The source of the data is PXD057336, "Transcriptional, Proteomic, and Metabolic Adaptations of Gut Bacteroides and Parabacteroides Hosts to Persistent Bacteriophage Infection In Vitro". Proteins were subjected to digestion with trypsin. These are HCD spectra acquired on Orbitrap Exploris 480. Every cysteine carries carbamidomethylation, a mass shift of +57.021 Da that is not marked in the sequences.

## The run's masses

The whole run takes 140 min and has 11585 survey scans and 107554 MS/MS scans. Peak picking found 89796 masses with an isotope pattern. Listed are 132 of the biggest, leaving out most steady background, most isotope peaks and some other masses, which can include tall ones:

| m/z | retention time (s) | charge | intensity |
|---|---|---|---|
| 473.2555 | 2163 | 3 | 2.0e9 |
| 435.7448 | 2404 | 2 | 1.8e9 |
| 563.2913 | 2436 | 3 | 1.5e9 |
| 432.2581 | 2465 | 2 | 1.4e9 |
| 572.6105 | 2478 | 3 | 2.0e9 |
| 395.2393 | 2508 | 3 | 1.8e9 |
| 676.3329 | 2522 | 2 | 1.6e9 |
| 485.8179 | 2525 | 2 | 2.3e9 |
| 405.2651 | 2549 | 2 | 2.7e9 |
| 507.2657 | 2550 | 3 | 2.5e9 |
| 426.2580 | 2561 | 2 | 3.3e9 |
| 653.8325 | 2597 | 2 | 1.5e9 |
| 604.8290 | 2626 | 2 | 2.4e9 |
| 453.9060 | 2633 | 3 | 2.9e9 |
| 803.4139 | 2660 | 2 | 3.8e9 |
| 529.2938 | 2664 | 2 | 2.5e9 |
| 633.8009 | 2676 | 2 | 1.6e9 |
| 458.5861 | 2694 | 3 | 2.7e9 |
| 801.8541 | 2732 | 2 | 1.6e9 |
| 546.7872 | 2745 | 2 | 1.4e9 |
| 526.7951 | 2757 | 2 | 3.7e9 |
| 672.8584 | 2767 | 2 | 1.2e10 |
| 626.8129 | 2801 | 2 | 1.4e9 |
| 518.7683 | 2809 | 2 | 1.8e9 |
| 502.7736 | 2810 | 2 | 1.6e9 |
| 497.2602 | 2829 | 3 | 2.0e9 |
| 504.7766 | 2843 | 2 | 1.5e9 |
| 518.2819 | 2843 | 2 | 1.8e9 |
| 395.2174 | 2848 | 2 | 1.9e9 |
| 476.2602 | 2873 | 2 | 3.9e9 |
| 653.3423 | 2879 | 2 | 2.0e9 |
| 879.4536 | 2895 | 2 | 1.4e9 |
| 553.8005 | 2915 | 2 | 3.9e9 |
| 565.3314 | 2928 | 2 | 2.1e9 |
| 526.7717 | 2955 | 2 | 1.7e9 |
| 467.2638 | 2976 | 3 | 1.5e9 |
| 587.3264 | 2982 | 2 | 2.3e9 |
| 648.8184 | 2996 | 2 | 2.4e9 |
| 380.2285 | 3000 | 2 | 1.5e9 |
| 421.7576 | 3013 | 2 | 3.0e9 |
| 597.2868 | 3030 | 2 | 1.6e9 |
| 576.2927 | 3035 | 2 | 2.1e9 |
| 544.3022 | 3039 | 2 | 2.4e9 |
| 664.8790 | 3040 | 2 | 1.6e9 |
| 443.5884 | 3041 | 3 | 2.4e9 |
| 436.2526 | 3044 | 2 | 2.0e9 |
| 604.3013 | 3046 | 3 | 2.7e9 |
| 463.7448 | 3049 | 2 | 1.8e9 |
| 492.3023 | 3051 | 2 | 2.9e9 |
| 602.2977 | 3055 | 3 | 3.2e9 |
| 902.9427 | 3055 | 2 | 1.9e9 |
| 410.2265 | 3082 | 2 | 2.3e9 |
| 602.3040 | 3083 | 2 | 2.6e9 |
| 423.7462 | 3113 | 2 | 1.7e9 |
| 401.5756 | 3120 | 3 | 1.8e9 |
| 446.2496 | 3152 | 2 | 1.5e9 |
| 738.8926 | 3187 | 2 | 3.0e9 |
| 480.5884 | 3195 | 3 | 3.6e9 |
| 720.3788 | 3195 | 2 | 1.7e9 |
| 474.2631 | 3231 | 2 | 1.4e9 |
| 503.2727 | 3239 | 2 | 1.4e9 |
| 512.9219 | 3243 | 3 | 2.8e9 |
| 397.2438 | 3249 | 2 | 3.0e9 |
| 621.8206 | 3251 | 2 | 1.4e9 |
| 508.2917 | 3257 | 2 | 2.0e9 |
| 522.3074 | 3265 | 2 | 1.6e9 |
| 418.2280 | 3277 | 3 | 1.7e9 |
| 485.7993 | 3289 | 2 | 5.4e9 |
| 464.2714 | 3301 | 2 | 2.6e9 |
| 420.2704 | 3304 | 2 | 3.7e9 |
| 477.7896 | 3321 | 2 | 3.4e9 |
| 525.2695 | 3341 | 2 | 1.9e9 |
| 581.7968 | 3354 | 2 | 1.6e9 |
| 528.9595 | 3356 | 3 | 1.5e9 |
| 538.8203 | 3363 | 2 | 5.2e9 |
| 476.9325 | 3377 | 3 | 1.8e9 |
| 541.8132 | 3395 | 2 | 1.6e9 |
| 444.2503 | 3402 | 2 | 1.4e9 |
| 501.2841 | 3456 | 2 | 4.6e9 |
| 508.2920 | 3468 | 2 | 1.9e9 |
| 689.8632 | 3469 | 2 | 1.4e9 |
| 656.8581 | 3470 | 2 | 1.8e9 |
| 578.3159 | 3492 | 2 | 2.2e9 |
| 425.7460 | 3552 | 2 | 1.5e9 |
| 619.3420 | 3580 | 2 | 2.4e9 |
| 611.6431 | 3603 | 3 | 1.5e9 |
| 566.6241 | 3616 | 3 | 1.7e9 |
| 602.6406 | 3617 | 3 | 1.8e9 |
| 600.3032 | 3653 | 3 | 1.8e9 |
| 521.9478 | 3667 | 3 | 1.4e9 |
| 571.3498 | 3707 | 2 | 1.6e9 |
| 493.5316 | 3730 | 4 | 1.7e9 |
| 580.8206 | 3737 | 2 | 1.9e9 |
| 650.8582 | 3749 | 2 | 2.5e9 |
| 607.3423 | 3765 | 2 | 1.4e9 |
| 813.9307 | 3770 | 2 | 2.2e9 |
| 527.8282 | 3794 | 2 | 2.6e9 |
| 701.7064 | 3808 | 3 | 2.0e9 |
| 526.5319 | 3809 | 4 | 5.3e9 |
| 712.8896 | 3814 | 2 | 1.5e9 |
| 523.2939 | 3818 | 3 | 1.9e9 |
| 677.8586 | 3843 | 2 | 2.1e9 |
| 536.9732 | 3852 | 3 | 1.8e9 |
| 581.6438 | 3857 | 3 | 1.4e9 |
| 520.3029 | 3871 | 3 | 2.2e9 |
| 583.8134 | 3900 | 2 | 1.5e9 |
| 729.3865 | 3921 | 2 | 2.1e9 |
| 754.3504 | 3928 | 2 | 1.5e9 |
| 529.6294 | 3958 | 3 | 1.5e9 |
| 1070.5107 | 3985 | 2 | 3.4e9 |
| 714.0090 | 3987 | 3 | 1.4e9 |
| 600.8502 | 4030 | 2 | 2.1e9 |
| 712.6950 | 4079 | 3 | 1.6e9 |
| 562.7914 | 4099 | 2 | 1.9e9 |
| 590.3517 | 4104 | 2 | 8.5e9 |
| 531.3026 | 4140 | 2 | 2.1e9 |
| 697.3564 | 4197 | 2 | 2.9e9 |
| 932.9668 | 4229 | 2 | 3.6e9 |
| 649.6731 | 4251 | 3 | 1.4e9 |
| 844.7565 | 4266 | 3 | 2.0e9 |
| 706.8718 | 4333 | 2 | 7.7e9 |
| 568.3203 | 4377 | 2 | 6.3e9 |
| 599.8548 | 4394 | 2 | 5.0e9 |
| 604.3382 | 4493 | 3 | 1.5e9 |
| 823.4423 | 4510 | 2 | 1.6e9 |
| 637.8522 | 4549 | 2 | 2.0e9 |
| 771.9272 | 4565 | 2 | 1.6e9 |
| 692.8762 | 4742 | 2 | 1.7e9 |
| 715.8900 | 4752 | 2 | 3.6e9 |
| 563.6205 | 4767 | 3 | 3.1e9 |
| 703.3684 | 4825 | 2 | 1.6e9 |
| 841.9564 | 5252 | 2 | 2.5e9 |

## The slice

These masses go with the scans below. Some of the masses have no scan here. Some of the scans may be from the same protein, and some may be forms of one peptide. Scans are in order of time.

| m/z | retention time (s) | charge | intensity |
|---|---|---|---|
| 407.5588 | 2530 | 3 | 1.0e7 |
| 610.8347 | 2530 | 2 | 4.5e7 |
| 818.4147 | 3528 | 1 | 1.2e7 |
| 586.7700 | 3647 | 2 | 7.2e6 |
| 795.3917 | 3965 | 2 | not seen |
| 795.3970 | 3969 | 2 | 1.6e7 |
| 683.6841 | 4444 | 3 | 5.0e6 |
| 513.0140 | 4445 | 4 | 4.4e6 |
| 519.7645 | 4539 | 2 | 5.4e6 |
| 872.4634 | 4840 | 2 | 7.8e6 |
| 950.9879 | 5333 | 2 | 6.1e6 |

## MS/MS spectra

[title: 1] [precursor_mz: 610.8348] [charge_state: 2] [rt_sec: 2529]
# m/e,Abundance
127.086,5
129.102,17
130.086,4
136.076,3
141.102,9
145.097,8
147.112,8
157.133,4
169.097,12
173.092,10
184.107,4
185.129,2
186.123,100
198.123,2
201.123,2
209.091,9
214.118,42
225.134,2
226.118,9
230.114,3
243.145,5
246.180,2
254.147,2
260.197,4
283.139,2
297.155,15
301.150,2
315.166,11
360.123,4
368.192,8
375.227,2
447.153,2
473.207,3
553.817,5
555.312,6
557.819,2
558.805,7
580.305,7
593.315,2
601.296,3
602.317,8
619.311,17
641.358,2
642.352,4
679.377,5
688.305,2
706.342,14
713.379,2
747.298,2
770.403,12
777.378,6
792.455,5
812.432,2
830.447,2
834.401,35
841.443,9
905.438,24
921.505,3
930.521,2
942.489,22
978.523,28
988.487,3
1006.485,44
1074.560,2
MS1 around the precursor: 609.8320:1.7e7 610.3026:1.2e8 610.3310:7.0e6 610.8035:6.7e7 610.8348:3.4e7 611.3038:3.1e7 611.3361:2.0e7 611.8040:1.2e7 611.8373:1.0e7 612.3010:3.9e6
Fragment assignments: 129.10 y1-H2O, 130.09 y1-NH3, 136.08 Imm-Y, 147.11 y1, 225.13 b2-H2O, 226.12 b2-NH3, 243.15 b2, 246.18 y2, 283.14 b3-NH3, 553.82 y10++, 580.31 y5, 602.32 precursor-NH3++, 641.36 b6, 679.38 y6, 792.46 y7, 812.43 b8, 921.51 y8, 978.52 y9, 1074.56 b10
Top hit: NKGELVGNYVK
Estimated confidence: 99%
Not ruled out: none
Source protein: Iron-containing alcohol dehydrogenase (DWX27_18625, A0AAQ0LKU4, Bacteroides intestinalis)
Another precursor seems to contribute: NVTAGASPM[Oxidation]DIK (2+), giving 214.12 b2, 260.20 y2, 315.17 b3, 601.30 b7, 619.31 y5, 706.34 y6, 777.38 y7, 834.40 y8, 905.44 y9, 1006.49 y10

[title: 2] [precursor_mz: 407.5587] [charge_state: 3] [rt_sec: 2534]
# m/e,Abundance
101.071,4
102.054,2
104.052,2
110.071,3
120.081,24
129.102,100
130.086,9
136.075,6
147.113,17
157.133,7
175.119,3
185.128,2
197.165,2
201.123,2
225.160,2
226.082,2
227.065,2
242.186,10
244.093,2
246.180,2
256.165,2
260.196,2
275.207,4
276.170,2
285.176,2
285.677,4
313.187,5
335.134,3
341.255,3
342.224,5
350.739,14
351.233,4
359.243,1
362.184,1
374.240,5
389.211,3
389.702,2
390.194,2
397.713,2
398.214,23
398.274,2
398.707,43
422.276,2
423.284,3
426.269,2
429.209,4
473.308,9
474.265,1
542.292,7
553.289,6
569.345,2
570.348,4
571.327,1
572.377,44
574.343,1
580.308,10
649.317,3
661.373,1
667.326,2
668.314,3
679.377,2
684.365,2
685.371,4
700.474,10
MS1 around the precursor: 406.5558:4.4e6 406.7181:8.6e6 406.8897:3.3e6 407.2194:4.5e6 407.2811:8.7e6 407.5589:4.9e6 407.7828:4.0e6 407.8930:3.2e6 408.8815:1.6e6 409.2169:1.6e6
Same neutral mass as scan 1, at another charge and at about the same time. The peaks in common include scan 1's y1, y2, y5 and y6.
Fragment assignments: 102.05 Imm-E, 129.10 y1-H2O, 130.09 y1-NH3, 136.08 Imm-Y, 147.11 y1, 246.18 y2, 397.71 b8-H2O++, 429.21 b4, 542.29 b5, 580.31 y5, 679.38 y6
Top hit: NKGELVGNYVK
Estimated confidence: 90%
Not ruled out: none
Source protein: Iron-containing alcohol dehydrogenase (DWX27_18625, A0AAQ0LKU4, Bacteroides intestinalis)

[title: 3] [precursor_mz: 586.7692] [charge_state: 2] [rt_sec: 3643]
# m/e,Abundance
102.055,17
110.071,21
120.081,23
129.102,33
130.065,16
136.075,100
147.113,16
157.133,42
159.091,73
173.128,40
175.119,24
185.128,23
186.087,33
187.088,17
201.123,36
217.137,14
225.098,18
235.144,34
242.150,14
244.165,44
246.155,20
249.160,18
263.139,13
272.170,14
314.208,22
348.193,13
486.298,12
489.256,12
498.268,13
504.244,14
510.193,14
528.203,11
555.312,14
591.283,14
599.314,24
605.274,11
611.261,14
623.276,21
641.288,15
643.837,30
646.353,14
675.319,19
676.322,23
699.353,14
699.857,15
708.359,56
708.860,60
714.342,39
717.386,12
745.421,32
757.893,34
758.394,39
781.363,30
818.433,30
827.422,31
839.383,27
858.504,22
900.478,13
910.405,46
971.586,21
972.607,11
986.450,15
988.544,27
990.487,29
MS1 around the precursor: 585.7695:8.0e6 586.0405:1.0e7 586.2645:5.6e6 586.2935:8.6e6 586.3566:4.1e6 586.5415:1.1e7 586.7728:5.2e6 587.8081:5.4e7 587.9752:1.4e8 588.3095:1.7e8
Fragment assignments: 102.06 Imm-E, 120.08 Imm-F, 136.08 Imm-Y, 175.12 y1, 235.14 a2, 263.14 b2, 611.26 y4, 781.36 y6, 910.41 y7
Top hit: VYEGIEFCR
Estimated confidence: 90%
Not ruled out: none
Source protein: Iron-containing alcohol dehydrogenase (DWX27_18625, A0AAQ0LKU4, Bacteroides intestinalis)
Another precursor seems to contribute: SILLVDDRIK (2+), giving 147.11 y1, 201.12 b2, 314.21 b3, 646.35 y5, 745.42 y6, 858.50 y7, 971.59 y8

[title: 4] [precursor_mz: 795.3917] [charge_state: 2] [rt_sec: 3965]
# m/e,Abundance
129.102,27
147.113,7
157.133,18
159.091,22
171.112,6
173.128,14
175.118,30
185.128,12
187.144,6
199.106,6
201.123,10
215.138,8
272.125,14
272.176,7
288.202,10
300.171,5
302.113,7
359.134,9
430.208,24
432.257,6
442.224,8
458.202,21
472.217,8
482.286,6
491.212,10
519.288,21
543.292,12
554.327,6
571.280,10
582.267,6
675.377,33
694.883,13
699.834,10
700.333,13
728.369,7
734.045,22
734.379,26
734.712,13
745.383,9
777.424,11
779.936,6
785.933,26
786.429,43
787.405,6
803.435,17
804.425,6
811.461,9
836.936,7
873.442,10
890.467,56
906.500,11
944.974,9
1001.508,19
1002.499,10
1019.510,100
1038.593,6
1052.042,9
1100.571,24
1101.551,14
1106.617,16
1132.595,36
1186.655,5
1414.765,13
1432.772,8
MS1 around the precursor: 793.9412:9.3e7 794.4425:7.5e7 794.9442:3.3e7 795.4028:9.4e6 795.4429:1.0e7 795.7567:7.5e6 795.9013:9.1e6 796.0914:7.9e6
Fragment assignments: 129.10 a2, 159.09 Imm-W, 173.13 internal TV-CO, 175.12 y1, 201.12 internal TV, 272.13 b3, 272.18 internal WI-CO, 300.17 internal WI, 302.11 internal DW, 359.13 internal GDW, 430.21 a4, 432.26 y4, 458.20 b4, 472.22 internal GDWI, 519.29 y5, 675.38 y7, 700.33 b6, 803.44 y8, 873.44 y9-NH3, 890.47 y9, 1001.51 y10-H2O, 1019.51 y10, 1132.60 y11
Top hit: VGDWIESQGVSGTVR
Estimated confidence: 90%
Not ruled out: none
Source protein: Mechanosensitive ion channel family protein (DWX27_11060, A0A412P935, Bacteroides intestinalis)

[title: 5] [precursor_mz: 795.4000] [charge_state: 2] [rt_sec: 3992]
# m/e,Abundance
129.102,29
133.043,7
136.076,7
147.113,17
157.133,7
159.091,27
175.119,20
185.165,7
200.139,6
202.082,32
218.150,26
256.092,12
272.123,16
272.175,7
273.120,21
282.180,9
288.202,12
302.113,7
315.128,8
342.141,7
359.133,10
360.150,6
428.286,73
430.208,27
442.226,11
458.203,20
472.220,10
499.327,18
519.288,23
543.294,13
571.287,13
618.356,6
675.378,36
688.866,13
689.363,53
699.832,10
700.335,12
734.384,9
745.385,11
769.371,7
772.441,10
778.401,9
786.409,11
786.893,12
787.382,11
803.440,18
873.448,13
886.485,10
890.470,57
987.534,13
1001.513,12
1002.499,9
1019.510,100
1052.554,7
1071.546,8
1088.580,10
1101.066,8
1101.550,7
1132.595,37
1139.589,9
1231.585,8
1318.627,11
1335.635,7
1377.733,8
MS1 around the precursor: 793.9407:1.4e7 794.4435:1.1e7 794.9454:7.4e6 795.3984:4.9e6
Same precursor as scan 4 and at about the same time. The peaks in common include that scan's b6, y1, y5, y7, y8, y9, y10 and y11.
Fragment assignments: 129.10 a2, 159.09 Imm-W, 175.12 y1, 272.12 b3, 273.12 internal SQG, 302.11 internal DW, 359.13 internal GDW, 430.21 a4, 458.20 b4, 472.22 internal GDWI, 519.29 y5, 543.29 a5, 571.29 b5, 618.36 y6, 675.38 y7, 700.34 b6, 786.89 precursor-NH3++, 803.44 y8, 873.45 y9-NH3, 890.47 y9, 1019.51 y10, 1132.60 y11
Top hit: VGDWIESQGVSGTVR
Estimated confidence: 99%
Not ruled out: none
Source protein: Mechanosensitive ion channel family protein (DWX27_11060, A0A412P935, Bacteroides intestinalis)

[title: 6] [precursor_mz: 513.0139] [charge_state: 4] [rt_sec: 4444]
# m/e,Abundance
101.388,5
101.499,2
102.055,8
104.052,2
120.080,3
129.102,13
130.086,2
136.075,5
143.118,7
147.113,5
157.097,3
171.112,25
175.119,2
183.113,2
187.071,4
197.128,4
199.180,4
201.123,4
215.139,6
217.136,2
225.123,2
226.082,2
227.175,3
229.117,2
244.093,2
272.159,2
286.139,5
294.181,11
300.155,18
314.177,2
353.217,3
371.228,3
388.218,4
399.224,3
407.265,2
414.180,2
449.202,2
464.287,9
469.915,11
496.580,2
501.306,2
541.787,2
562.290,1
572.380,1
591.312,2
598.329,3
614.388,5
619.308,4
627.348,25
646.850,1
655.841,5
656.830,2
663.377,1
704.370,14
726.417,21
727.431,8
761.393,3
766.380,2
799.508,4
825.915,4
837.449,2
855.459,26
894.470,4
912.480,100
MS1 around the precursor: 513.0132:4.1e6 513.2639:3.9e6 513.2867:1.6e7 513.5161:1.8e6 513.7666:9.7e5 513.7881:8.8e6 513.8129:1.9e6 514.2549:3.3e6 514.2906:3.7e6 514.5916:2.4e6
Fragment assignments: 102.06 a1, 175.12 y1, 215.14 a2, 225.12 b2-H2O, 272.16 a3, 300.16 b3, 371.23 a4, 399.22 b4, 469.92 y12+++, 541.79 y9++, 598.33 y10++, 655.84 y11++, 704.37 y12++, 761.39 y13++, 825.92 y14++
Top hit: ELGVENPDIDRLADSLHR
Estimated confidence: 90%
Not ruled out: none
Source protein: Iron-containing alcohol dehydrogenase (DWX27_18625, A0AAQ0LKU4, Bacteroides intestinalis)
Another precursor seems to contribute: IGEVYGIFK (2+), giving 147.11 y1, 171.11 b2, 294.18 y2, 407.27 y3, 464.29 y4, 562.29 b5, 619.31 b6, 627.35 y5, 726.42 y6, 855.46 y7, 912.48 y8

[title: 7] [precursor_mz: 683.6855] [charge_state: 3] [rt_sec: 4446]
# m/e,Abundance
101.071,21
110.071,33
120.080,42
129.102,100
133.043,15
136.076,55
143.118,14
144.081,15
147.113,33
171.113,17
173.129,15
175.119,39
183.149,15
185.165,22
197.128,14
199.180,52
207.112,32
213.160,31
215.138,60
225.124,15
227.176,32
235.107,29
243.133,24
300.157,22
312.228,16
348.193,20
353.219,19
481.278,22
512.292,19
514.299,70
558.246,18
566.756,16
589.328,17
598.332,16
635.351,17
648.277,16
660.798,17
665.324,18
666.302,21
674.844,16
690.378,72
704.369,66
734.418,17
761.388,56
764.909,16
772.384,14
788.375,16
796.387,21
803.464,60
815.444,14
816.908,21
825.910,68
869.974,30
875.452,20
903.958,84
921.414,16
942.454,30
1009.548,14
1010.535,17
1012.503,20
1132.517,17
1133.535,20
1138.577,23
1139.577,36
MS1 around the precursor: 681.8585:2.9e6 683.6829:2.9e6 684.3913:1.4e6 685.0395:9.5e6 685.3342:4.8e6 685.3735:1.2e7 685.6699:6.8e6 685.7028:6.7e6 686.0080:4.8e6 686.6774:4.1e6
Same neutral mass as scan 6, in a different charge state and at about the same time. The peaks in common include scan 6's b3, y1, y10++, y12++, y13++ and y14++.
Fragment assignments: 110.07 Imm-H, 175.12 y1, 215.14 a2, 225.12 b2-H2O, 243.13 b2, 300.16 b3, 512.29 y4, 589.33 y10-H2O++, 598.33 y10++, 704.37 y12++, 761.39 y13++, 816.91 y14-H2O++, 825.91 y14++, 875.45 y15++, 903.96 y16++
Top hit: ELGVENPDIDRLADSLHR
Estimated confidence: 90%
Not ruled out: none
Source protein: Iron-containing alcohol dehydrogenase (DWX27_18625, A0AAQ0LKU4, Bacteroides intestinalis)

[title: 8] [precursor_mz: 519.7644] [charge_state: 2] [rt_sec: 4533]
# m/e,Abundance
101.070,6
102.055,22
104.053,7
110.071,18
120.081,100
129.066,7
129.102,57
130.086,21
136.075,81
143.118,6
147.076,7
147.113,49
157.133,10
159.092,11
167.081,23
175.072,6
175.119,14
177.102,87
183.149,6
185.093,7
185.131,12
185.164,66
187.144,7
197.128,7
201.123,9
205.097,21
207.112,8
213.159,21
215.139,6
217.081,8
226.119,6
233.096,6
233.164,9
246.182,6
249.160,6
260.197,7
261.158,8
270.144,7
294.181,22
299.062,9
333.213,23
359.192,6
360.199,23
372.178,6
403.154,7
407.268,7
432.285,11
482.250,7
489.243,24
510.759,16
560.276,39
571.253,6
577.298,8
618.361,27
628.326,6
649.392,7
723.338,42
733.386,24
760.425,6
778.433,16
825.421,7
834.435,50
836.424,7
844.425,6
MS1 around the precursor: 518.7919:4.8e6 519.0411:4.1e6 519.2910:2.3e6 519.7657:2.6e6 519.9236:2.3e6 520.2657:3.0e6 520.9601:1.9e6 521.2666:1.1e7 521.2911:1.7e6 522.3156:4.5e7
Fragment assignments: 120.08 Imm-F, 129.10 y1-H2O, 130.09 y1-NH3, 147.11 y1, 159.09 Imm-W, 177.10 a2, 205.10 b2, 246.18 y2, 333.21 y3, 432.29 y4, 482.25 y8-H2O++, 510.76 precursor-H2O++, 618.36 y5, 733.39 y6, 834.44 y7
Top hit: GFTDWVSVK
Estimated confidence: 99%
Not ruled out: none
Source protein: Glycosyl transferase (DWX27_09260, A0A412P9L9, Bacteroides intestinalis)

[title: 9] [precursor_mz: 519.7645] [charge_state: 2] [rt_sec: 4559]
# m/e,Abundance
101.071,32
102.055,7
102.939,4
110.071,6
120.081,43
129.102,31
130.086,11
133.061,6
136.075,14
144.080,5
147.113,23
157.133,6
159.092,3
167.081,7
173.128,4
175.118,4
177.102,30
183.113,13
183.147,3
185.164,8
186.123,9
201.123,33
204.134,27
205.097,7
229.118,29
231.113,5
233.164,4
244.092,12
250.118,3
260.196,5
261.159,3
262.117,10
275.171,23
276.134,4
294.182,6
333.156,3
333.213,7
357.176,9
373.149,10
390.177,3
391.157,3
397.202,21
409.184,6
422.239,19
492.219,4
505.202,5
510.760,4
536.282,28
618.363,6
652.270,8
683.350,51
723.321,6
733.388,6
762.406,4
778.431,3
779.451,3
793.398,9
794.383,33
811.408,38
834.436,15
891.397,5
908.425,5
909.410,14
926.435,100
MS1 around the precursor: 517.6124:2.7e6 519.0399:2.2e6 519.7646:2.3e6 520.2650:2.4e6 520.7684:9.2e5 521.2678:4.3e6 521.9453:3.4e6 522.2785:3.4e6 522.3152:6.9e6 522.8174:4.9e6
Same precursor as scan 8 and at about the same time. The peaks in common include that scan's b2, y1, y3, y5, y6 and y7.
Fragment assignments: 120.08 Imm-F, 129.10 y1-H2O, 130.09 y1-NH3, 147.11 y1, 159.09 Imm-W, 177.10 a2, 205.10 b2, 333.21 y3, 510.76 precursor-H2O++, 618.36 y5, 733.39 y6, 834.44 y7
Top hit: GFTDWVSVK
Estimated confidence: 99%
Not ruled out: none
Source protein: Glycosyl transferase (DWX27_09260, A0A412P9L9, Bacteroides intestinalis)

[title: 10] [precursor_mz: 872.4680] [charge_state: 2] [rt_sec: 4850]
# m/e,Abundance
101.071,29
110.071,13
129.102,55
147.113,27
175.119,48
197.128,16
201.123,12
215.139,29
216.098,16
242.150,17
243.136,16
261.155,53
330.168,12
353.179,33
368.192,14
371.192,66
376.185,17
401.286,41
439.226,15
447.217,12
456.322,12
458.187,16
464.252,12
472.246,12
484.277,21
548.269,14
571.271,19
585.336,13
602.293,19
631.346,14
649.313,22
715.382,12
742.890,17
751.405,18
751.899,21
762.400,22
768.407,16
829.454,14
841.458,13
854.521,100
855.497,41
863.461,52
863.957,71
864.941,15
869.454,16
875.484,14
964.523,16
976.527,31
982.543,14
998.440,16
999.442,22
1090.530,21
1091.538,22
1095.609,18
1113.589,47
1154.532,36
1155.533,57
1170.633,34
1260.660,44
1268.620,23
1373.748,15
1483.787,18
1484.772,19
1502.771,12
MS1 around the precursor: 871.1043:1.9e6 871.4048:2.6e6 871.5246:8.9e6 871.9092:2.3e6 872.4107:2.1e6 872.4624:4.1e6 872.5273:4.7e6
Fragment assignments: 101.07 Imm-Q, 110.07 Imm-H, 129.10 y1-H2O, 147.11 y1, 215.14 a2, 242.15 internal IQ, 243.14 b2, 261.16 y2, 353.18 b3-H2O, 371.19 b3, 376.19 y3, 447.22 y4, 484.28 b4, 548.27 y5, 631.35 b5, 649.31 y6, 742.89 y13-NH3++, 751.41 y13++, 762.40 y7, 768.41 b6, 841.46 a7, 863.46 precursor-H2O++, 863.96 precursor-NH3++, 869.45 b7, 875.48 y8, 964.52 b8-H2O, 976.53 y9, 982.54 b8, 1095.61 b9, 1113.59 y10, 1260.66 y11, 1373.75 y12, 1483.79 b13, 1484.77 y13-NH3
Top hit: EIQIFHTILTTADNK
Estimated confidence: 99%
Not ruled out: none
Source protein: Mechanosensitive ion channel family protein (DWX27_11060, A0A412P935, Bacteroides intestinalis)

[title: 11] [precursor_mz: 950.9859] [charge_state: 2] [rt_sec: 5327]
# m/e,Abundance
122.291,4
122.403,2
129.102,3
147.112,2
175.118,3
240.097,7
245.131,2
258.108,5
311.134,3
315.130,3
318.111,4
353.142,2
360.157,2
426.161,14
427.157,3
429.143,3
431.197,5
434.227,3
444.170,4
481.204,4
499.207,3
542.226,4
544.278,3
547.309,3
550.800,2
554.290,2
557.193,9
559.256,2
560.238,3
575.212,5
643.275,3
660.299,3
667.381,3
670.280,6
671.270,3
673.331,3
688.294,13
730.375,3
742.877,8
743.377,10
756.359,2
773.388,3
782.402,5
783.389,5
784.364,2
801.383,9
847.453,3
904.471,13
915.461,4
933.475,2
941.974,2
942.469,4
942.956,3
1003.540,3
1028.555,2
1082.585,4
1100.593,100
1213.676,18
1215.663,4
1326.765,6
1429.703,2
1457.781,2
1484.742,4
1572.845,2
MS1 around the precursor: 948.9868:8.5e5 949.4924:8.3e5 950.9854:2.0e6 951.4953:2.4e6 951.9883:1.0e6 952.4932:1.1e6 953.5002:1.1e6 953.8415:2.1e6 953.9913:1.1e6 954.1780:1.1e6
Fragment assignments: 129.10 y1-H2O, 147.11 y1, 240.10 b2-H2O, 245.13 internal ML, 258.11 b2, 311.13 b3-H2O, 315.13 internal QAD, 318.11 internal ADM, 360.16 internal DML, 426.16 b4-H2O, 431.20 internal ADML, 434.23 y4, 444.17 b4, 547.31 y5, 550.80 y12++, 575.21 b5, 660.30 a6, 670.28 b6-H2O, 671.27 b6-NH3, 688.29 b6, 773.39 a7, 801.38 b7, 847.45 y9, 904.47 y10, 941.97 precursor-H2O++, 942.47 precursor-NH3++, 1003.54 y11, 1082.59 y12-H2O, 1100.59 y12, 1213.68 y13, 1326.77 y14, 1572.85 y16
Top hit: EQADMLLPVGGGSVIDTAK
Estimated confidence: 99%
Not ruled out: none
Source protein: Iron-containing alcohol dehydrogenase (DWX27_18625, A0AAQ0LKU4, Bacteroides intestinalis)

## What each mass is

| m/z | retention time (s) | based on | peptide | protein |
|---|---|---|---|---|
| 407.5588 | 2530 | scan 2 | NKGELVGNYVK | Iron-containing alcohol dehydrogenase (A0AAQ0LKU4) |
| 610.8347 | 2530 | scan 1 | NKGELVGNYVK | Iron-containing alcohol dehydrogenase (A0AAQ0LKU4) |
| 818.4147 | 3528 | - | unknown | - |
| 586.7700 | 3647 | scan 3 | VYEGIEFCR | Iron-containing alcohol dehydrogenase (A0AAQ0LKU4) |
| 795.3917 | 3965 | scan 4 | VGDWIESQGVSGTVR | Mechanosensitive ion channel family protein (A0A412P935) |
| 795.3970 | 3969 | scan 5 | VGDWIESQGVSGTVR | Mechanosensitive ion channel family protein (A0A412P935) |
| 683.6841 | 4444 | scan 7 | ELGVENPDIDRLADSLHR | Iron-containing alcohol dehydrogenase (A0AAQ0LKU4) |
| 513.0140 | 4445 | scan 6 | ELGVENPDIDRLADSLHR | Iron-containing alcohol dehydrogenase (A0AAQ0LKU4) |
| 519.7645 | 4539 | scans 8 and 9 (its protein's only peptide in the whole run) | GFTDWVSVK | Glycosyl transferase (A0A412P9L9) (rests on one peptide) |
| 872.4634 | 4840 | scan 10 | EIQIFHTILTTADNK | Mechanosensitive ion channel family protein (A0A412P935) |
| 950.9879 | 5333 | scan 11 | EQADMLLPVGGGSVIDTAK | Iron-containing alcohol dehydrogenase (A0AAQ0LKU4) |

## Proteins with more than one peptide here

- Scans 1, 2, 3, 6, 7 and 11: 4 peptides of Iron-containing alcohol dehydrogenase (DWX27_18625, A0AAQ0LKU4, Bacteroides intestinalis). These scans cover residues 78-86, 88-106 and 348-376 of its 393 residues.
- Scans 4, 5 and 10: 2 peptides of Mechanosensitive ion channel family protein (DWX27_11060, A0A412P935, Bacteroides intestinalis). These scans cover residues 142-171 of its 290 residues.